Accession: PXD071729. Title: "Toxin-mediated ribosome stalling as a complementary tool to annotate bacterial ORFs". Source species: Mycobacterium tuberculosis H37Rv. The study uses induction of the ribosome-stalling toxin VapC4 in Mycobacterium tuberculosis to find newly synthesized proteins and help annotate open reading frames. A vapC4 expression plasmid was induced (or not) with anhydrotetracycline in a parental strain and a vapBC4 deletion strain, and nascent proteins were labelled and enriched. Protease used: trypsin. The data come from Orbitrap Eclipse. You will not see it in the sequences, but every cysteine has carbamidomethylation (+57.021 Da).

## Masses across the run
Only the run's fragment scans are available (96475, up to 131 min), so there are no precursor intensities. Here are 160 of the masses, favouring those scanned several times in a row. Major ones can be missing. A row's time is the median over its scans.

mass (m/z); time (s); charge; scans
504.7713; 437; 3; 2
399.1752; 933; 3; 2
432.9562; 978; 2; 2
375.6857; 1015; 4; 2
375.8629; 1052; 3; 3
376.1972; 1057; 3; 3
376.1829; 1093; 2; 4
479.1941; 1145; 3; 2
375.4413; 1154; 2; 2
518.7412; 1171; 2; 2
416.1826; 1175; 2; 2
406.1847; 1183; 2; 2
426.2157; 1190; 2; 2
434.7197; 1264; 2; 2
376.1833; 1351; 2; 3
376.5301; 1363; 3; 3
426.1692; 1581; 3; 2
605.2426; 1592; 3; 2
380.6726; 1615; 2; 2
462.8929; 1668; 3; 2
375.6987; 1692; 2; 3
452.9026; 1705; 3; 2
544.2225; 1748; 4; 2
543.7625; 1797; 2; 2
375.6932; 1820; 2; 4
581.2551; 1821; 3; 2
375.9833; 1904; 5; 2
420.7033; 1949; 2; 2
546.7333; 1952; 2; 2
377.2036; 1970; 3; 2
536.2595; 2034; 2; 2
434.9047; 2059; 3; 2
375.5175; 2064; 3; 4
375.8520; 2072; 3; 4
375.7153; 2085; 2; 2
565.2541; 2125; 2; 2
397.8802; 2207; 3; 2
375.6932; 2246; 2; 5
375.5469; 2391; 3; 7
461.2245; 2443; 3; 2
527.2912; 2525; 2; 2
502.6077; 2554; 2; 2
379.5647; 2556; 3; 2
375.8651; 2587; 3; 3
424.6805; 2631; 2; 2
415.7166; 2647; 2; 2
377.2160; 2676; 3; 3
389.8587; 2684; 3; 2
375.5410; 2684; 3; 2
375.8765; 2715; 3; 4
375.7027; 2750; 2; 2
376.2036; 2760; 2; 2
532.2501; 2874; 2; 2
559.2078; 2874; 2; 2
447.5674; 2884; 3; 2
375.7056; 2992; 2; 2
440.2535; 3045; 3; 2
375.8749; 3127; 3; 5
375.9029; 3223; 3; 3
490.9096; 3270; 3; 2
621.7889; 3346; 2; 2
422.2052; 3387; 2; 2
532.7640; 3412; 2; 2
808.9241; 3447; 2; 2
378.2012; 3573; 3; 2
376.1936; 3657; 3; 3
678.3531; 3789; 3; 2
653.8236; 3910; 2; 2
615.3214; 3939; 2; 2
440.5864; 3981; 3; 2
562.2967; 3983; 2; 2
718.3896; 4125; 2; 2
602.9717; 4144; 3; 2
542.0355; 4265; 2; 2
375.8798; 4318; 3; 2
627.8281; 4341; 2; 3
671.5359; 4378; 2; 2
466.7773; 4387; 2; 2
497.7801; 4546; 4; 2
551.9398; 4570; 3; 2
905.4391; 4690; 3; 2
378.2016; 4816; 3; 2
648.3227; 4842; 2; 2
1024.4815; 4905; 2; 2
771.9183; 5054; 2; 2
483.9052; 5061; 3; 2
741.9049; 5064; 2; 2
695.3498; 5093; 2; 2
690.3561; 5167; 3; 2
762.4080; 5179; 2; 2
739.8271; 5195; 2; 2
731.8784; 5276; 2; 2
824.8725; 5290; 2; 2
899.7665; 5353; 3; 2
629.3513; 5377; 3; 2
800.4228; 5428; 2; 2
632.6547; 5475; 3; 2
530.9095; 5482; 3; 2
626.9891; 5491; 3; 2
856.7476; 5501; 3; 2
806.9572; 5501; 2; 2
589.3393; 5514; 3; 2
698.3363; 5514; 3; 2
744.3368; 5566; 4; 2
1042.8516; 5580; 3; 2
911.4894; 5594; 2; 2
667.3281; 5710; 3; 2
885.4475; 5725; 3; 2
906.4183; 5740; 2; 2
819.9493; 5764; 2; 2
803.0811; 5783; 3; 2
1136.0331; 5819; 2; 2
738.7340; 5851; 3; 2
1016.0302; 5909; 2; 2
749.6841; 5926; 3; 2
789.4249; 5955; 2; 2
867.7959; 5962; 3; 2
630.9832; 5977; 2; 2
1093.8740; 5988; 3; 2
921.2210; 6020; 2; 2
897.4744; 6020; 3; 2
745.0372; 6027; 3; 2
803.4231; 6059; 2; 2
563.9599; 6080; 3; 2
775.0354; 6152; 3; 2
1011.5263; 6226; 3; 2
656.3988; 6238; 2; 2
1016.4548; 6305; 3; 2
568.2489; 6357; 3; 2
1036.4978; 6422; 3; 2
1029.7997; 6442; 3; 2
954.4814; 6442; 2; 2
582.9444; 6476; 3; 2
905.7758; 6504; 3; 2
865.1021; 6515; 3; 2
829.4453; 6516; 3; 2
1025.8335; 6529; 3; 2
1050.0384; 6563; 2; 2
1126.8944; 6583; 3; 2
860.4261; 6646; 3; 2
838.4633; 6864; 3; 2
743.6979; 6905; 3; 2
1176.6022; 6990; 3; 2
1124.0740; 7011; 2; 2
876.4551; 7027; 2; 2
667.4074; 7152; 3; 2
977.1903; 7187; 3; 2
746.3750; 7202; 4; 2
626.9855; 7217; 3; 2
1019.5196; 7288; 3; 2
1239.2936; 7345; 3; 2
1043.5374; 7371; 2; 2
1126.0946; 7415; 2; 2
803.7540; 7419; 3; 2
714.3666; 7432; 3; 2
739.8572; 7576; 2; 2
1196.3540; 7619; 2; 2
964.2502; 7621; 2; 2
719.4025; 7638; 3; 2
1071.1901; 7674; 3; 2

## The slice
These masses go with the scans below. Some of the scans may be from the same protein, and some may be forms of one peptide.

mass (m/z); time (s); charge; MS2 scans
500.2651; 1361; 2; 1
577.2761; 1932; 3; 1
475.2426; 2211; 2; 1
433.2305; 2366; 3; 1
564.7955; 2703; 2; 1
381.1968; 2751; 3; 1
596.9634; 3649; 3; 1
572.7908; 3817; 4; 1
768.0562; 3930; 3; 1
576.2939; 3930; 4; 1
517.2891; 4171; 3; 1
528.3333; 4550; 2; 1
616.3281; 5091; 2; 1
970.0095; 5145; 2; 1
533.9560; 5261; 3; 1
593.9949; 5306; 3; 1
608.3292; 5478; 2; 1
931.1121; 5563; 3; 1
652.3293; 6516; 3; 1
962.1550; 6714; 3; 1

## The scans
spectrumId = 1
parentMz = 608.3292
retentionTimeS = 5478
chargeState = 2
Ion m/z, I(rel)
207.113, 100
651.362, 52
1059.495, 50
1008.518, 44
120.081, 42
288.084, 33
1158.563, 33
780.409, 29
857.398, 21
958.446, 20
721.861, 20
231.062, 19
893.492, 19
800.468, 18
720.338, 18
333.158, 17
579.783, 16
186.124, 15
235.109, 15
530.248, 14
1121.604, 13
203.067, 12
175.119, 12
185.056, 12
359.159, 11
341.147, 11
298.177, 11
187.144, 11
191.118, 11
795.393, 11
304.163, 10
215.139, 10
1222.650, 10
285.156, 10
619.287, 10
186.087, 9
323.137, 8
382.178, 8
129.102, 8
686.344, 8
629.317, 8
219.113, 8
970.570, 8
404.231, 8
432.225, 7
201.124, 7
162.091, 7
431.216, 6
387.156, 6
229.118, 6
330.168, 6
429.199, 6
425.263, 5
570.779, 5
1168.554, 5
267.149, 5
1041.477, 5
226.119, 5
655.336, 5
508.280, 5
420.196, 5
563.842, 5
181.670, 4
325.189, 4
Candidate: MNGLGDVLAVAR - probable
Protein: Transcriptional regulatory protein (Rv2017, O53463)
Peaks accounted for: 175.119 [y1], 800.468 [y8], 970.570 [y10]
Likely co-fragmented peptide: DDGVLTTIDIEPEHLR [z=3] - 231.062 [b2], 288.084 [b3], 425.263 [y3], 651.362 [y5], 1222.650 [y10]

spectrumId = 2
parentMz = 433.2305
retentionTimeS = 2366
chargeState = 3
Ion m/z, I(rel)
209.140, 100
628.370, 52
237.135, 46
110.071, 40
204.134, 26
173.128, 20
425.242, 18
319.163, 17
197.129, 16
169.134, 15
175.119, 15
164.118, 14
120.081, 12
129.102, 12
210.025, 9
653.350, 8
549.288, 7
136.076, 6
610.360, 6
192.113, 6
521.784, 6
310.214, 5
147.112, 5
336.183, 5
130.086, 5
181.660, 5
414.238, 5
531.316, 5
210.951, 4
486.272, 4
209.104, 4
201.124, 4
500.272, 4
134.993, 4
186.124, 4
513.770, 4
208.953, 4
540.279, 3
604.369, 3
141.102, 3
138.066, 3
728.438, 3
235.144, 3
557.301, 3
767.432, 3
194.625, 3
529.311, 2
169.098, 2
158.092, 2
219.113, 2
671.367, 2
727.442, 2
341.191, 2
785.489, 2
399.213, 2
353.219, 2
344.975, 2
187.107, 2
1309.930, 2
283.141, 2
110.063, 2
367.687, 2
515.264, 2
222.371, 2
Candidate: SLAFAHPADGRR - probable
Protein: Uncharacterized RNA pseudouridine synthase Rv1540 (Rv1540, P9WHQ3)
Peaks accounted for: 110.071 [imm H], 120.081 [imm F], 158.092 [y1-NH3], 173.128 [a2], 175.119 [y1], 194.625 [y3²⁺], 201.124 [b2], 336.183 [y6²⁺], 513.770 [y9²⁺], 540.279 [y10-H2O²⁺], 549.288 [y10²⁺], 653.350 [y6-H2O]

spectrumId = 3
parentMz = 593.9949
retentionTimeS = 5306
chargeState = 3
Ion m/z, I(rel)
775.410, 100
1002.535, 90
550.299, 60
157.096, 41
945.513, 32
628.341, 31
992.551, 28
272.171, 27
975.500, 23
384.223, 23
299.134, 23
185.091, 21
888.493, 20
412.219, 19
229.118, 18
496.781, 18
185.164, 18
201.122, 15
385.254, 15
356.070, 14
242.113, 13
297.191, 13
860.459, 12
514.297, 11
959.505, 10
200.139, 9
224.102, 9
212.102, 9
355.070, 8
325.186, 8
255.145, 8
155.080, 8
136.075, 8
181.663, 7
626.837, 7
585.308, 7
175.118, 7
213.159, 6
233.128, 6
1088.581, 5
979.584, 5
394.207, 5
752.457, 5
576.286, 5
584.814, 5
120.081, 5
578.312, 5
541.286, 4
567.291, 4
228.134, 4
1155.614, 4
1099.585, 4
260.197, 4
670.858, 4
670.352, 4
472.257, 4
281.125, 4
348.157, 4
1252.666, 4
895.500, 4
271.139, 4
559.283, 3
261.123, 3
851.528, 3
Candidate: VEIVSPYPADLQHALK - probable
Protein: Uncharacterized RNA pseudouridine synthase Rv1540 (Rv1540, P9WHQ3)
Peaks accounted for: 136.075 [imm Y], 201.122 [a2], 229.118 [b2], 260.197 [y2], 496.781 [y9²⁺], 578.312 [y10²⁺], 626.837 [y11²⁺], 670.352 [y12²⁺], 670.858 [y12²⁺ isotope], 895.500 [y8], 992.551 [y9], 1155.614 [y10], 1252.666 [y11]
Likely co-fragmented peptide: SPGGIFNELPR [z=2] - 175.118 [y1], 185.091 [b2], 242.113 [b3], 272.171 [y2], 299.134 [b4], 385.254 [y3], 412.219 [b5], 514.297 [y4], 559.283 [b6], 628.341 [y5], 775.410 [y6], 888.493 [y7], 945.513 [y8], 1002.535 [y9], 1099.585 [y10]

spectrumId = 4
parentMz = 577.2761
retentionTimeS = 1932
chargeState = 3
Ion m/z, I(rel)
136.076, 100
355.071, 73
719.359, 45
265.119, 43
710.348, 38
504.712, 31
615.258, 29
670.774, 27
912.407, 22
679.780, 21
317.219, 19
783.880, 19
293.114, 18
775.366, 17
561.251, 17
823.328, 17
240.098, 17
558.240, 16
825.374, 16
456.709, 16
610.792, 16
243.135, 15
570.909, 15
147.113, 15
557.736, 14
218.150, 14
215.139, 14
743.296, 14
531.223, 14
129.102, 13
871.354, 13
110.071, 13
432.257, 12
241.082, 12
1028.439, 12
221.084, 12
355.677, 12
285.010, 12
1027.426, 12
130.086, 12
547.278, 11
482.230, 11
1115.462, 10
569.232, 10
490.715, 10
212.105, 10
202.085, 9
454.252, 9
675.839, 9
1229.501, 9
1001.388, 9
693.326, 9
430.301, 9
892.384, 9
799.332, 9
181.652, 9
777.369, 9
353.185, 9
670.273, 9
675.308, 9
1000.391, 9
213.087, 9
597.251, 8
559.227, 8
Candidate: YESGDRDPDQHIVAK - confident
Protein: Transcriptional regulatory protein (Rv2017, O53463)
Peaks accounted for: 110.071 [imm H], 129.102 [y1-H2O], 130.086 [y1-NH3], 136.076 [imm Y], 147.113 [y1], 218.150 [y2], 265.119 [a2], 293.114 [b2], 317.219 [y3], 430.301 [y4], 454.252 [y8²⁺], 675.839 [y12²⁺], 710.348 [y13-H2O²⁺], 719.359 [y13²⁺], 775.366 [y14-NH3²⁺], 783.880 [y14²⁺], 823.328 [b7]

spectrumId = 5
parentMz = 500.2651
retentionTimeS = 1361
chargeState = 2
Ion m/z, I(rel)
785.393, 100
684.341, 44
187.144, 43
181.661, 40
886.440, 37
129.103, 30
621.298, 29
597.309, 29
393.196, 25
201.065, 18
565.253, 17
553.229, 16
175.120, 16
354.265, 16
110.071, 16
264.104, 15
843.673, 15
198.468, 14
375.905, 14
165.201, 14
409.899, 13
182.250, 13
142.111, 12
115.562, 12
Candidate: ITTSGVHER - confident
Protein: Uncharacterized RNA pseudouridine synthase Rv1540 (Rv1540, P9WHQ3)
Peaks accounted for: 110.071 [imm H], 175.120 [y1], 187.144 [a2], 393.196 [y7²⁺], 597.309 [y5], 684.341 [y6], 785.393 [y7], 886.440 [y8]

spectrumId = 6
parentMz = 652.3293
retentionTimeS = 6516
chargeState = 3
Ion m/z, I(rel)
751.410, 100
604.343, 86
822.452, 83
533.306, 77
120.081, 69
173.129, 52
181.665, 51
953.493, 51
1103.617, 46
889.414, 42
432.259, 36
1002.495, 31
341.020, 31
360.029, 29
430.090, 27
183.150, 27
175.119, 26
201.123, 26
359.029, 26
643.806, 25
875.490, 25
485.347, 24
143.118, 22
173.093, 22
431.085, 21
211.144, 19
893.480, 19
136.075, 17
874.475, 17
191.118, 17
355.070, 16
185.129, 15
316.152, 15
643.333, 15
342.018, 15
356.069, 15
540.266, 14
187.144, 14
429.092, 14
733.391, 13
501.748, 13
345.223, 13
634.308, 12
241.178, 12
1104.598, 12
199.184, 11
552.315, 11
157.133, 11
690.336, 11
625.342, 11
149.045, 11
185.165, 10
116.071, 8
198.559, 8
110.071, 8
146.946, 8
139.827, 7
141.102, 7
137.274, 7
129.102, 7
Candidate: IAISSGCAELMAFATSAVR - confident
Protein: Exopolyphosphatase 1 (ppx1, P9WHV5)
Peaks accounted for: 120.081 [imm F], 157.133 [a2], 173.093 [internal AT], 173.129 [internal IS-CO], 175.119 [y1], 185.129 [b2], 201.123 [internal IS], 345.223 [y3], 432.259 [y4], 533.306 [y5], 604.343 [y6], 733.391 [y7-H2O], 751.410 [y7], 822.452 [y8], 889.414 [b9], 953.493 [y9], 1002.495 [b10]

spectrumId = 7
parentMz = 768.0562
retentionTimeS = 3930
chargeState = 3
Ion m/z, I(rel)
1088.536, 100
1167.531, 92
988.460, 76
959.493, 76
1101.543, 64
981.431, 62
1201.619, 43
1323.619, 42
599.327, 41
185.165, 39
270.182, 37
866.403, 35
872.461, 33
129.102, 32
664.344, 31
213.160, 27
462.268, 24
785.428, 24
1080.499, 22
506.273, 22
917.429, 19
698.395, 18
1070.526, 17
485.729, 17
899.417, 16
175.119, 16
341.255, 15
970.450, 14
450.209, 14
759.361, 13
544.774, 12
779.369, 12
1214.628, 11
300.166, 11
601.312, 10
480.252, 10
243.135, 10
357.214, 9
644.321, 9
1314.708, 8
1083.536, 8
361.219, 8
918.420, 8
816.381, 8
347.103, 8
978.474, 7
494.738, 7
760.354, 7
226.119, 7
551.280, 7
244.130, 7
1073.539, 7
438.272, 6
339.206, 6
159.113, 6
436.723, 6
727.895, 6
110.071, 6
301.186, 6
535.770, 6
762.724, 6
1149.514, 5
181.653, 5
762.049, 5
Candidate: KLDSEADGTALIESSSVHTSVR - confident
Protein: Exopolyphosphatase 1 (ppx1, P9WHV5)
Peaks accounted for: 110.071 [imm H], 175.119 [y1], 243.135 [internal IE], 300.166 [y5²⁺], 339.206 [b3-H2O], 357.214 [b3], 361.219 [y3], 450.209 [b9-H2O²⁺], 462.268 [y4], 480.252 [y9²⁺], 485.729 [b10-H2O²⁺], 494.738 [b10²⁺], 535.770 [y10-H2O²⁺], 544.774 [y10²⁺], 551.280 [b11²⁺], 599.327 [y5], 601.312 [y11²⁺], 644.321 [b6], 698.395 [y6], 759.361 [b7], 762.049 [precursor-H2O³⁺], 785.428 [y7], 816.381 [b8], 872.461 [y8], 899.417 [b9-H2O], 917.429 [b9], 959.493 [y9], 970.450 [b10-H2O], 988.460 [b10], 1070.526 [y10-H2O], 1083.536 [b11-H2O], 1088.536 [y10], 1101.543 [b11], 1201.619 [y11], 1214.628 [b12], 1314.708 [y12]
Likely co-fragmented peptide: LVGVSVDSDGTPAYR [z=2] - 213.160 [b2], 270.182 [b3], 506.273 [y4], 664.344 [y6], 779.369 [y7], 866.403 [y8], 981.431 [y9], 1080.499 [y10], 1167.531 [y11], 1323.619 [y13]

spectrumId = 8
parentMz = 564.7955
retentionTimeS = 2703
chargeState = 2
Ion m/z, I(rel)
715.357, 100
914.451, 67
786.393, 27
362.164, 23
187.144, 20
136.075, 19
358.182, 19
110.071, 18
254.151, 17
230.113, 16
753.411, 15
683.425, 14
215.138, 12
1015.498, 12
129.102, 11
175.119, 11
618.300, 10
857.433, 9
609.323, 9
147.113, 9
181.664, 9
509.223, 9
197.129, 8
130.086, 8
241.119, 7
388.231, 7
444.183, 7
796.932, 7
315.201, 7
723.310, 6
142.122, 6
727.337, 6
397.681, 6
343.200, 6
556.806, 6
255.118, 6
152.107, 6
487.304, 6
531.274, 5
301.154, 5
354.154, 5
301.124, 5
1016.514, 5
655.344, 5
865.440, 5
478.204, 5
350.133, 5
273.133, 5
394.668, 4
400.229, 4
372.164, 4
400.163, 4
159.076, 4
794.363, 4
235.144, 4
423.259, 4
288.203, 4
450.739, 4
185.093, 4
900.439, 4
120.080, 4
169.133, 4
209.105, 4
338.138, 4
Candidate: LTGAAPSMAGPR - confident
Protein: Exopolyphosphatase 1 (ppx1, P9WHV5)
Peaks accounted for: 159.076 [internal TG], 175.119 [y1], 185.093 [internal PS], 187.144 [a2], 197.129 [b2-H2O], 215.138 [b2], 230.113 [internal TGA], 254.151 [b3-H2O], 315.201 [a4], 343.200 [b4], 358.182 [y7²⁺], 400.229 [y4], 531.274 [y5], 618.300 [y6], 715.357 [y7], 786.393 [y8], 914.451 [y10], 1015.498 [y11]

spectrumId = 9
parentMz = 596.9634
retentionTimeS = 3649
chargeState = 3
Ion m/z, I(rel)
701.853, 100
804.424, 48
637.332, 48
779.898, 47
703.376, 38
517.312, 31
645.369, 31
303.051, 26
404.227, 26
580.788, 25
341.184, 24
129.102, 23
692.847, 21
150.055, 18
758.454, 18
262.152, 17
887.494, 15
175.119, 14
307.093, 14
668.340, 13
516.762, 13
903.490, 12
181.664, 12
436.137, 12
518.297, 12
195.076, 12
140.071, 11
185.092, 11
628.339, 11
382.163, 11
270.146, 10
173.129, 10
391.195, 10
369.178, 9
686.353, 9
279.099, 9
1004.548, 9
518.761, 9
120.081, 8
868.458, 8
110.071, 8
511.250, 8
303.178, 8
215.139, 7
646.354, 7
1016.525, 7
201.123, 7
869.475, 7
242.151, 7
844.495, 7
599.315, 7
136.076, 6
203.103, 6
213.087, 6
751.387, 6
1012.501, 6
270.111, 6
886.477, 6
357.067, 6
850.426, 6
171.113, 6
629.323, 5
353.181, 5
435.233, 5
Candidate: ETGVELQALRGEDESR - confident
Protein: Exopolyphosphatase 1 (ppx1, P9WHV5)
Peaks accounted for: 175.119 [y1], 203.103 [a2], 213.087 [b2-H2O], 262.152 [y2], 270.111 [b3-H2O], 369.178 [b4-H2O], 391.195 [y3], 516.762 [y9²⁺], 580.788 [y10²⁺], 629.323 [b6], 637.332 [y11²⁺], 692.847 [y12-H2O²⁺], 701.853 [y12²⁺], 751.387 [y13²⁺], 779.898 [y14²⁺]

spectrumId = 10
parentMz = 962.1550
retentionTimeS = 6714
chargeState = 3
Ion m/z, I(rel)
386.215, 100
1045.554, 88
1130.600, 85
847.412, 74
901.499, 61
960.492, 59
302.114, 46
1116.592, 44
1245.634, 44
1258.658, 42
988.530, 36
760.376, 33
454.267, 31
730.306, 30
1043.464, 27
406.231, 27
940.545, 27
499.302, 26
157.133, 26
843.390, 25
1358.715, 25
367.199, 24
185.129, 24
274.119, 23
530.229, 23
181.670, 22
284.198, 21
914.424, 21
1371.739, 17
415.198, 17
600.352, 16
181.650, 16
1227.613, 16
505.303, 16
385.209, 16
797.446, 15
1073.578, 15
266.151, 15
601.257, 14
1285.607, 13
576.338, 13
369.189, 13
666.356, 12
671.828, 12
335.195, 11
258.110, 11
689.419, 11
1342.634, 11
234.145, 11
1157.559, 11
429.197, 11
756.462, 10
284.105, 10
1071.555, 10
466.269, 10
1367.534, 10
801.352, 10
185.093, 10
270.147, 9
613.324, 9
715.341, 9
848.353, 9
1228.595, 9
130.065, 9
Candidate: DWLDAELAEPSVTVLEAGSPDLAVATSK - confident
Protein: Exopolyphosphatase 1 (ppx1, P9WHV5)
Peaks accounted for: 157.133 [internal LA-CO], 185.093 [internal PS], 185.129 [internal LA], 234.145 [y2], 258.110 [internal EAG], 274.119 [a2], 284.105 [b2-H2O], 284.198 [internal LAV], 302.114 [b2], 335.195 [y3], 385.209 [internal AELA], 406.231 [y4], 415.198 [b3], 429.197 [internal LDAE], 505.303 [y5], 530.229 [b4], 576.338 [y6], 601.257 [b5], 689.419 [y7], 730.306 [b6], 843.390 [b7], 901.499 [y9], 914.424 [b8], 988.530 [y10], 1043.464 [b9], 1045.554 [y11], 1116.592 [y12], 1227.613 [y13-H2O], 1228.595 [y13-NH3], 1245.634 [y13], 1358.715 [y14]

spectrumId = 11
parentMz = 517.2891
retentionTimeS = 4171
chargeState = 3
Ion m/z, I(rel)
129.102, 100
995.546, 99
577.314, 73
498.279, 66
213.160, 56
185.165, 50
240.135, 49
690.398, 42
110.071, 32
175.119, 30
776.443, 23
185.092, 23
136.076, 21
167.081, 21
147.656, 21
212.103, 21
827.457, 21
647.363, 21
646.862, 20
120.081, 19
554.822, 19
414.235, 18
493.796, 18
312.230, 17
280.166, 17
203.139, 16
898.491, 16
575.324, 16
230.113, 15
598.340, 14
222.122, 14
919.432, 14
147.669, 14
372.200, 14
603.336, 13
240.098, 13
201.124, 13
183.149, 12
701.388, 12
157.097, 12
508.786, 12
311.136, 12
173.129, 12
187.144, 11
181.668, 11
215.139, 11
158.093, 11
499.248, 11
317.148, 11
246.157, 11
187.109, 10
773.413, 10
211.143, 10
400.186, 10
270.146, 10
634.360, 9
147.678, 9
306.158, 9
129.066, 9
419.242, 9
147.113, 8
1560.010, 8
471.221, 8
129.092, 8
Candidate: EKPSLPAHIGMTLR - confident
Protein: Transcriptional regulatory protein (Rv2017, O53463)
Peaks accounted for: 110.071 [imm H], 158.093 [y1-NH3], 175.119 [y1], 240.135 [b2-H2O], 306.158 [internal PAH], 414.235 [y7²⁺], 419.242 [internal LPAH], 498.279 [y9²⁺], 554.822 [y10²⁺], 577.314 [y5], 598.340 [y11²⁺], 634.360 [b6-H2O], 646.862 [y12²⁺], 647.363 [y12²⁺ isotope], 690.398 [y6], 827.457 [y7], 898.491 [y8], 995.546 [y9]

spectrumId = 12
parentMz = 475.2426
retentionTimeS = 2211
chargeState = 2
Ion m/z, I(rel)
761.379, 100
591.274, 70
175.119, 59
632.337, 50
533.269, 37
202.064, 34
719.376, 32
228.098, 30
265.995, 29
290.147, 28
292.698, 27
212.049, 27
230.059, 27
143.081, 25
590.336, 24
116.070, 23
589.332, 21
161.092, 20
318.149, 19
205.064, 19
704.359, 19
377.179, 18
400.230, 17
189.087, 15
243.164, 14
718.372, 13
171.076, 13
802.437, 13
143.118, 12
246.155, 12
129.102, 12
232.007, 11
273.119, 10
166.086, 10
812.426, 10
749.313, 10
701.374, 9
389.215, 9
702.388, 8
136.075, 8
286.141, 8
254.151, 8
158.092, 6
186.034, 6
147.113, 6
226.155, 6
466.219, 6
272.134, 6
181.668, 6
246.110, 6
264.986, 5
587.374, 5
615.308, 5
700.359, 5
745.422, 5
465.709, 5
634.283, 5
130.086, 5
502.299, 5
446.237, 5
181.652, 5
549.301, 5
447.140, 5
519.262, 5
Candidate: M(+15.99)GLVSAEAR - confident
Protein: Transcriptional regulatory protein (Rv2017, O53463)
Peaks accounted for: 158.092 [y1-NH3], 175.119 [y1], 205.064 [b2], 246.155 [y2], 254.151 [b3-CH4SO], 318.149 [b3], 446.237 [y4], 533.269 [y5], 615.308 [y6-NH3], 632.337 [y6], 745.422 [y7], 802.437 [y8]
Likely co-fragmented peptide: STGLDVSDR [z=2] - 189.087 [b2], 246.110 [b3], 290.147 [y2], 377.179 [y3], 591.274 [y5], 704.359 [y6], 761.379 [y7]

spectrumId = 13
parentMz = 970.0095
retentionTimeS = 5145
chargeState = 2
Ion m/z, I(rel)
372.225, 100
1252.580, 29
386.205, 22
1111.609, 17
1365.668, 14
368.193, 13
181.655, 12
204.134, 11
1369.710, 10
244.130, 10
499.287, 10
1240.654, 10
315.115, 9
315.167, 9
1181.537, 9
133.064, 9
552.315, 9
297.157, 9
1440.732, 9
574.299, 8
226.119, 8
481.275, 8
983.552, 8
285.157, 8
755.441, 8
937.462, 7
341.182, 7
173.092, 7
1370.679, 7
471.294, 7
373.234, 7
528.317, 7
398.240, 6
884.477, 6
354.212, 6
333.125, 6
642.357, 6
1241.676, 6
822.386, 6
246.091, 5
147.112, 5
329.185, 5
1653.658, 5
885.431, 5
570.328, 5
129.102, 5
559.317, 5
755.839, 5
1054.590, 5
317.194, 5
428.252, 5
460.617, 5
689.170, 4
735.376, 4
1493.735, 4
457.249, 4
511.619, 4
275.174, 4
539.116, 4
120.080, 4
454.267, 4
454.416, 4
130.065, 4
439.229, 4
Candidate: TAAAALAEEGAVELNGVPAGK - confident
Protein: Uncharacterized RNA pseudouridine synthase Rv1540 (Rv1540, P9WHQ3)
Peaks accounted for: 129.102 [y1-H2O], 147.112 [y1], 173.092 [b2], 204.134 [y2], 226.119 [b3-H2O], 244.130 [b3], 275.174 [y3], 285.157 [internal LNG], 297.157 [b4-H2O], 315.167 [b4], 354.212 [y4-H2O], 368.193 [b5-H2O], 372.225 [y4], 386.205 [b5], 454.267 [y5-NH3], 471.294 [y5], 481.275 [b6-H2O], 499.287 [b6], 528.317 [y6], 552.315 [b7-H2O], 570.328 [b7], 642.357 [y7], 755.441 [y8], 884.477 [y9], 885.431 [b10], 983.552 [y10], 1054.590 [y11], 1111.609 [y12], 1240.654 [y13], 1369.710 [y14], 1440.732 [y15]
Likely co-fragmented peptide: MNSIQIADETYVAADAAR [z=2] - 246.091 [b2], 317.194 [y3], 333.125 [b3], 574.299 [y6], 1181.537 [y11], 1252.580 [y12], 1365.668 [y13]

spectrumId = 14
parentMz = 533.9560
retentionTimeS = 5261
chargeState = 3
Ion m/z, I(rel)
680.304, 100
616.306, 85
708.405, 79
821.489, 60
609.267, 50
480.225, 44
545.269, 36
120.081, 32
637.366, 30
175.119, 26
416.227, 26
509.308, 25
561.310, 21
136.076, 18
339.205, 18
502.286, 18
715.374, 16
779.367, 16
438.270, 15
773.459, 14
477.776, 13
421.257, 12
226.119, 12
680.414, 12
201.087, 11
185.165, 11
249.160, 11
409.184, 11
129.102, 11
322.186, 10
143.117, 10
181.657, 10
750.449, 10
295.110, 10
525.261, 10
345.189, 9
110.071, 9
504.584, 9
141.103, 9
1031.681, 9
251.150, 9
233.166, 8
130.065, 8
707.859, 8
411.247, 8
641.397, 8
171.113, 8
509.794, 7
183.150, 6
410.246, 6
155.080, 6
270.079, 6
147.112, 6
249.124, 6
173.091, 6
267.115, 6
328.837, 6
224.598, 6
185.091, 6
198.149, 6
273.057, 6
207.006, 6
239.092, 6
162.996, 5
Candidate: APQIVAGALVAEASM(+15.99)R - confident
Protein: Exopolyphosphatase 1 (ppx1, P9WHV5)
Peaks accounted for: 141.103 [a2], 143.117 [internal VA-CO], 171.113 [internal VA], 173.091 [internal AE-CO], 175.119 [y1], 201.087 [internal AE], 226.119 [internal PQ], 339.205 [internal PQI], 345.189 [y3-CH4SO], 409.184 [y3], 416.227 [y4-CH4SO], 438.270 [internal PQIV], 480.225 [y4], 509.308 [b5], 545.269 [y5-CH4SO], 609.267 [y5], 616.306 [y6-CH4SO], 637.366 [b7], 680.304 [y6], 680.414 [a8], 708.405 [b8], 715.374 [y7-CH4SO], 779.367 [y7], 821.489 [b9]

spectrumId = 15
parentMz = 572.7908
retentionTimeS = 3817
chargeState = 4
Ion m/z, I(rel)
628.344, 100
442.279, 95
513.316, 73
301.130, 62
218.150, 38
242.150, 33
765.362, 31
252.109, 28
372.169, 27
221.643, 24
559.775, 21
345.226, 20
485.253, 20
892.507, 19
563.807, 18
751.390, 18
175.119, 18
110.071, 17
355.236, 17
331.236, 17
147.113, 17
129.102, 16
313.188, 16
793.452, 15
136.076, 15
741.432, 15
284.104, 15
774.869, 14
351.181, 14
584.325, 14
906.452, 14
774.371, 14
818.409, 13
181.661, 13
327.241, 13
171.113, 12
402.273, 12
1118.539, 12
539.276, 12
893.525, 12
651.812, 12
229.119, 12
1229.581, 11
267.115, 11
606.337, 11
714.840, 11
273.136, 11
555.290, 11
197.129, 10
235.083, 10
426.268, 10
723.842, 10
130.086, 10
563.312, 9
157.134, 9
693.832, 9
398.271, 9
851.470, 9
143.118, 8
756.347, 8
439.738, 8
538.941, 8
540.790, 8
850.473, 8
Candidate: YHALVQGHPDPSSGTIDAPIGR - confident
Protein: Uncharacterized RNA pseudouridine synthase Rv1540 (Rv1540, P9WHQ3)
Peaks accounted for: 110.071 [imm H], 136.076 [imm Y], 143.118 [internal IG-CO], 171.113 [internal IG], 175.119 [y1], 221.643 [y4²⁺], 229.119 [internal ID], 273.136 [a2], 301.130 [b2], 345.226 [y3], 372.169 [b3], 442.279 [y4], 485.253 [b4], 513.316 [y5], 559.775 [b10²⁺], 584.325 [b5], 628.344 [y6], 651.812 [b12²⁺], 714.840 [b14-H2O²⁺], 723.842 [b14²⁺], 741.432 [y7], 751.390 [b7-H2O], 765.362 [b15-H2O²⁺], 774.371 [b15²⁺], 774.869 [b15²⁺ isotope], 906.452 [b8], 1118.539 [b10]

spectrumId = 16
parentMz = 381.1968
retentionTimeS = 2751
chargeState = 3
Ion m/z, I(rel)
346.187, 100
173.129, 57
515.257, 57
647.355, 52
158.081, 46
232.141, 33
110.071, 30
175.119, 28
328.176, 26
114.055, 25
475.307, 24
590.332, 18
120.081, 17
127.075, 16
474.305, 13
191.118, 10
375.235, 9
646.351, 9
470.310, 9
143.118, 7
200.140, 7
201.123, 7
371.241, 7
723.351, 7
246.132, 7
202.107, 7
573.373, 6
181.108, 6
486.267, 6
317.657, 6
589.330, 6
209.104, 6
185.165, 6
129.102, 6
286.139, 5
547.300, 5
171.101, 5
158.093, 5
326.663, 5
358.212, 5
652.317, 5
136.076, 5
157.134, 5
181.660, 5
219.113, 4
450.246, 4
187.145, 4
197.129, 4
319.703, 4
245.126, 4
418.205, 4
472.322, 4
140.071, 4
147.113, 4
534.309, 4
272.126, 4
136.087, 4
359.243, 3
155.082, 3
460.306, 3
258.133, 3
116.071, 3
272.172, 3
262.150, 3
Compared with scan 2, the neutral mass is about 156.10 Da lighter. Recurring here: that scan's b2 and y1. Moved by the same mass, divided by the ion's charge: that scan's y6²⁺ to 258.133 (y5²⁺ here).
Candidate: SLAFAHPADGR - confident
Protein: Uncharacterized RNA pseudouridine synthase Rv1540 (Rv1540, P9WHQ3)
Peaks accounted for: 110.071 [imm H], 120.081 [imm F], 158.093 [y1-NH3], 173.129 [a2], 175.119 [y1], 201.123 [b2], 232.141 [y2], 258.133 [y5²⁺], 317.657 [y6-H2O²⁺], 326.663 [y6²⁺], 418.205 [y4], 515.257 [y5], 652.317 [y6], 723.351 [y7]

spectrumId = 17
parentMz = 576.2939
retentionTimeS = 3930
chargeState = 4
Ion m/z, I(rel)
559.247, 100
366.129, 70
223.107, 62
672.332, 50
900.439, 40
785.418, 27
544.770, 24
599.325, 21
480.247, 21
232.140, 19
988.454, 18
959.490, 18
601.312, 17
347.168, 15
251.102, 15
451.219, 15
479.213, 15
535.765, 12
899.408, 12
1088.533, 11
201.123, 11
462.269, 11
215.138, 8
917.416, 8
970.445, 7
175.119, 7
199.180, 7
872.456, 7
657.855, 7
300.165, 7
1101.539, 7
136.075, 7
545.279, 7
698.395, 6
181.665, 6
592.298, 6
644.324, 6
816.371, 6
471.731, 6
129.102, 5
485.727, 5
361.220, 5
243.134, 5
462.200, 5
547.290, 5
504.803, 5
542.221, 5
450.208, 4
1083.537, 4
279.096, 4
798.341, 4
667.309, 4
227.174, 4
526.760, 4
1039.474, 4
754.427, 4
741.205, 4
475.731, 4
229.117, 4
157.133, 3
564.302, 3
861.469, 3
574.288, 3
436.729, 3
The same neutral mass as scan 7, at another charge and at about the same time. The peaks in common include that scan's y6, y7, y8, y9, y9²⁺, y10, y10²⁺ and y11²⁺.
Candidate: KLDSEADGTALIESSSVHTSVR - confident
Protein: Exopolyphosphatase 1 (ppx1, P9WHV5)
Peaks accounted for: 175.119 [y1], 199.180 [internal LI-CO], 201.123 [internal LD-CO], 215.138 [internal IE-CO], 227.174 [internal LI], 229.117 [internal LD], 243.134 [internal IE], 300.165 [y5²⁺], 361.220 [y3], 436.729 [y8²⁺], 450.208 [b9-H2O²⁺], 462.269 [y4], 471.731 [y9-NH3²⁺], 480.247 [y9²⁺], 485.727 [b10-H2O²⁺], 535.765 [y10-H2O²⁺], 544.770 [y10²⁺], 592.298 [y11-H2O²⁺], 599.325 [y5], 601.312 [y11²⁺], 644.324 [b6], 657.855 [y12²⁺], 672.332 [b13²⁺], 698.395 [y6], 785.418 [y7], 816.371 [b8], 872.456 [y8], 899.408 [b9-H2O], 917.416 [b9], 959.490 [y9], 970.445 [b10-H2O], 988.454 [b10], 1083.537 [b11-H2O], 1088.533 [y10], 1101.539 [b11]
Likely co-fragmented peptide: SYDILPDDGR [z=2] - 232.140 [y2], 251.102 [b2], 347.168 [y3], 366.129 [b3], 479.213 [b4], 559.247 [y5], 900.439 [y8]

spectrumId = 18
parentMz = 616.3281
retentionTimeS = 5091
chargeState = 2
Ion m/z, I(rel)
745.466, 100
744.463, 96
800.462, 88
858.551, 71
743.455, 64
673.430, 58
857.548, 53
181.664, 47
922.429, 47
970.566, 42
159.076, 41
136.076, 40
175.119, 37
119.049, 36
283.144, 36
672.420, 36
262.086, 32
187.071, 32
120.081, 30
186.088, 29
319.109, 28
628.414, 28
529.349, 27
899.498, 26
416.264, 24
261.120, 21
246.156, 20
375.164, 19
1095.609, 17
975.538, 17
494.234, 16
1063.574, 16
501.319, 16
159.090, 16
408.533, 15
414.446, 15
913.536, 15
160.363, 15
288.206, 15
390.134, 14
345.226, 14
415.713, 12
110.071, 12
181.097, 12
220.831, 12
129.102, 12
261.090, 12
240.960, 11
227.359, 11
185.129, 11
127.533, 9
Compared with scan 1, the neutral mass is about 16.00 Da heavier. Shared peaks include that scan's y1, y8 and y10.
Candidate: M(+15.99)NGLGDVLAVAR - confident
Protein: Transcriptional regulatory protein (Rv2017, O53463)
Peaks accounted for: 175.119 [y1], 246.156 [y2], 262.086 [b2], 319.109 [b3], 345.226 [y3], 416.264 [y4], 529.349 [y5], 628.414 [y6], 743.455 [y7], 800.462 [y8], 913.536 [y9], 970.566 [y10]

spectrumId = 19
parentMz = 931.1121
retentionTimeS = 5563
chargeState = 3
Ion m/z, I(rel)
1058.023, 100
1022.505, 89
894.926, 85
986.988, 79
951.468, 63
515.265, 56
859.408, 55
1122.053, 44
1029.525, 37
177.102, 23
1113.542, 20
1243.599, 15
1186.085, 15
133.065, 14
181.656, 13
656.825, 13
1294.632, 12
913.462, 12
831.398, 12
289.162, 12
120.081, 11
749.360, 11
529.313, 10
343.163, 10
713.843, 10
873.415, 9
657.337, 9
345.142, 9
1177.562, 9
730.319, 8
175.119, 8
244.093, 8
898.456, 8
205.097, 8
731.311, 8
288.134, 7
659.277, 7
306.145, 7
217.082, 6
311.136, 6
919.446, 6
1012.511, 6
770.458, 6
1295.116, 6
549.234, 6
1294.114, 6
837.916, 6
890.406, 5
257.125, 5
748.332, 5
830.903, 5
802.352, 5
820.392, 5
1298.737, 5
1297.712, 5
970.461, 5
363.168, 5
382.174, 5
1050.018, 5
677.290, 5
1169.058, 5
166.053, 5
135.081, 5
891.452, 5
Candidate: GFTDQQAAAIAGYANPADNPFRPEGGR - confident
Protein: Transcriptional regulatory protein (Rv2017, O53463)
Peaks accounted for: 120.081 [imm F], 175.119 [y1], 177.102 [a2], 205.097 [b2], 217.082 [internal TD], 244.093 [internal DQ], 257.125 [internal QQ], 288.134 [b3-H2O], 289.162 [y3], 306.145 [b3], 345.142 [internal TDQ], 363.168 [internal AGYA], 515.265 [y5], 549.234 [b5], 656.825 [y12²⁺], 659.277 [b6-H2O], 677.290 [b6], 713.843 [y13²⁺], 730.319 [b7-H2O], 748.332 [b7], 749.360 [y14²⁺], 830.903 [y15²⁺], 859.408 [y16²⁺], 890.406 [b9], 894.926 [y17²⁺], 898.456 [y8-NH3], 951.468 [y18²⁺], 986.988 [y19²⁺], 1022.505 [y20²⁺], 1029.525 [y9], 1058.023 [y21²⁺], 1113.542 [b12-H2O], 1122.053 [y22²⁺], 1177.562 [y23-NH3²⁺], 1186.085 [y23²⁺], 1243.599 [y24²⁺], 1294.114 [y25²⁺]

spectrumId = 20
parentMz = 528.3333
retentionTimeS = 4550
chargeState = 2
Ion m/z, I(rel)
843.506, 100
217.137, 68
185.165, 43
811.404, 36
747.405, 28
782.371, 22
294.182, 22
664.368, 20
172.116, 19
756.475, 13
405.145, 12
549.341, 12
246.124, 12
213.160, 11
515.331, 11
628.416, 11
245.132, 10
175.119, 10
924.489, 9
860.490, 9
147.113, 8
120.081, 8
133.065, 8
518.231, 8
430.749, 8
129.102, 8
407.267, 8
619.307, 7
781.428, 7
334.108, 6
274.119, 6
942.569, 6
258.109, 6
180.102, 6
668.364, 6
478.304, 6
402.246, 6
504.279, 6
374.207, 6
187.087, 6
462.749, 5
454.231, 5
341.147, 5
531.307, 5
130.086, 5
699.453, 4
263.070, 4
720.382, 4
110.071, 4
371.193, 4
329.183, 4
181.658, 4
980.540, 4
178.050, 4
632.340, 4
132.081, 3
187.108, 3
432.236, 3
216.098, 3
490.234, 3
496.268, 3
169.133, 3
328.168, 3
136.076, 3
Candidate: LVSGALLQVR - confident
Protein: Uncharacterized RNA pseudouridine synthase Rv1540 (Rv1540, P9WHQ3)
Peaks accounted for: 175.119 [y1], 185.165 [a2], 213.160 [b2], 216.098 [internal SGA], 329.183 [internal SGAL], 402.246 [y3], 515.331 [y4], 628.416 [y5], 699.453 [y6], 756.475 [y7], 843.506 [y8], 942.569 [y9]
Likely co-fragmented peptide: MLM(+15.99)DAAIFK [z=2] - 147.113 [y1], 245.132 [b2], 294.182 [y2], 407.267 [y3], 478.304 [y4], 549.341 [y5], 664.368 [y6], 811.404 [y7], 924.489 [y8]

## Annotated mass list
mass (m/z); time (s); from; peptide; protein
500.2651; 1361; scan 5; ITTSGVHER; Rv1540
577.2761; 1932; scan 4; YESGDRDPDQHIVAK; Transcriptional regulatory protein (O53463)
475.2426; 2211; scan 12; M(+15.99)GLVSAEAR; Transcriptional regulatory protein (O53463)
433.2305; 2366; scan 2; SLAFAHPADGRR; Rv1540
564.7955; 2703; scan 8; LTGAAPSMAGPR; ppx1
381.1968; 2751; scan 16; SLAFAHPADGR; Rv1540
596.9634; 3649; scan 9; ETGVELQALRGEDESR; ppx1
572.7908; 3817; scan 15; YHALVQGHPDPSSGTIDAPIGR; Rv1540
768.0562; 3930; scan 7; KLDSEADGTALIESSSVHTSVR; ppx1
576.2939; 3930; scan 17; KLDSEADGTALIESSSVHTSVR; ppx1
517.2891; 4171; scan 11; EKPSLPAHIGMTLR; Transcriptional regulatory protein (O53463)
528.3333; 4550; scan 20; LVSGALLQVR; Rv1540
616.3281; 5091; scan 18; M(+15.99)NGLGDVLAVAR; Transcriptional regulatory protein (O53463)
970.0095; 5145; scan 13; TAAAALAEEGAVELNGVPAGK; Rv1540
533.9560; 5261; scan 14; APQIVAGALVAEASM(+15.99)R; ppx1
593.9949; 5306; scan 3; VEIVSPYPADLQHALK; Rv1540
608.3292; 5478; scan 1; MNGLGDVLAVAR; Transcriptional regulatory protein (O53463)
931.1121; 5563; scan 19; GFTDQQAAAIAGYANPADNPFRPEGGR; Transcriptional regulatory protein (O53463)
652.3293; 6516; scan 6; IAISSGCAELMAFATSAVR; ppx1
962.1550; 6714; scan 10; DWLDAELAEPSVTVLEAGSPDLAVATSK; ppx1

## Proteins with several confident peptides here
- Scans 1, 4, 11, 12, 18 and 19: 5 peptides of Transcriptional regulatory protein (Rv2017, O53463). These scans cover residues 1-12, 36-50, 267-275, 300-313 and 316-342 of its 346 residues.
- Scans 2, 3, 5, 13, 15, 16 and 20: 7 peptides of Uncharacterized RNA pseudouridine synthase Rv1540 (Rv1540, P9WHQ3). These scans cover residues 30-50, 54-63, 123-131, 171-192 and 275-302 of its 308 residues.
- Scans 6, 7, 8, 9, 10, 14 and 17: 6 peptides of Exopolyphosphatase 1 (ppx1, P9WHV5). These scans cover residues 66-84, 99-114, 184-211, 219-230, 266-281 and 303-324 of its 344 residues.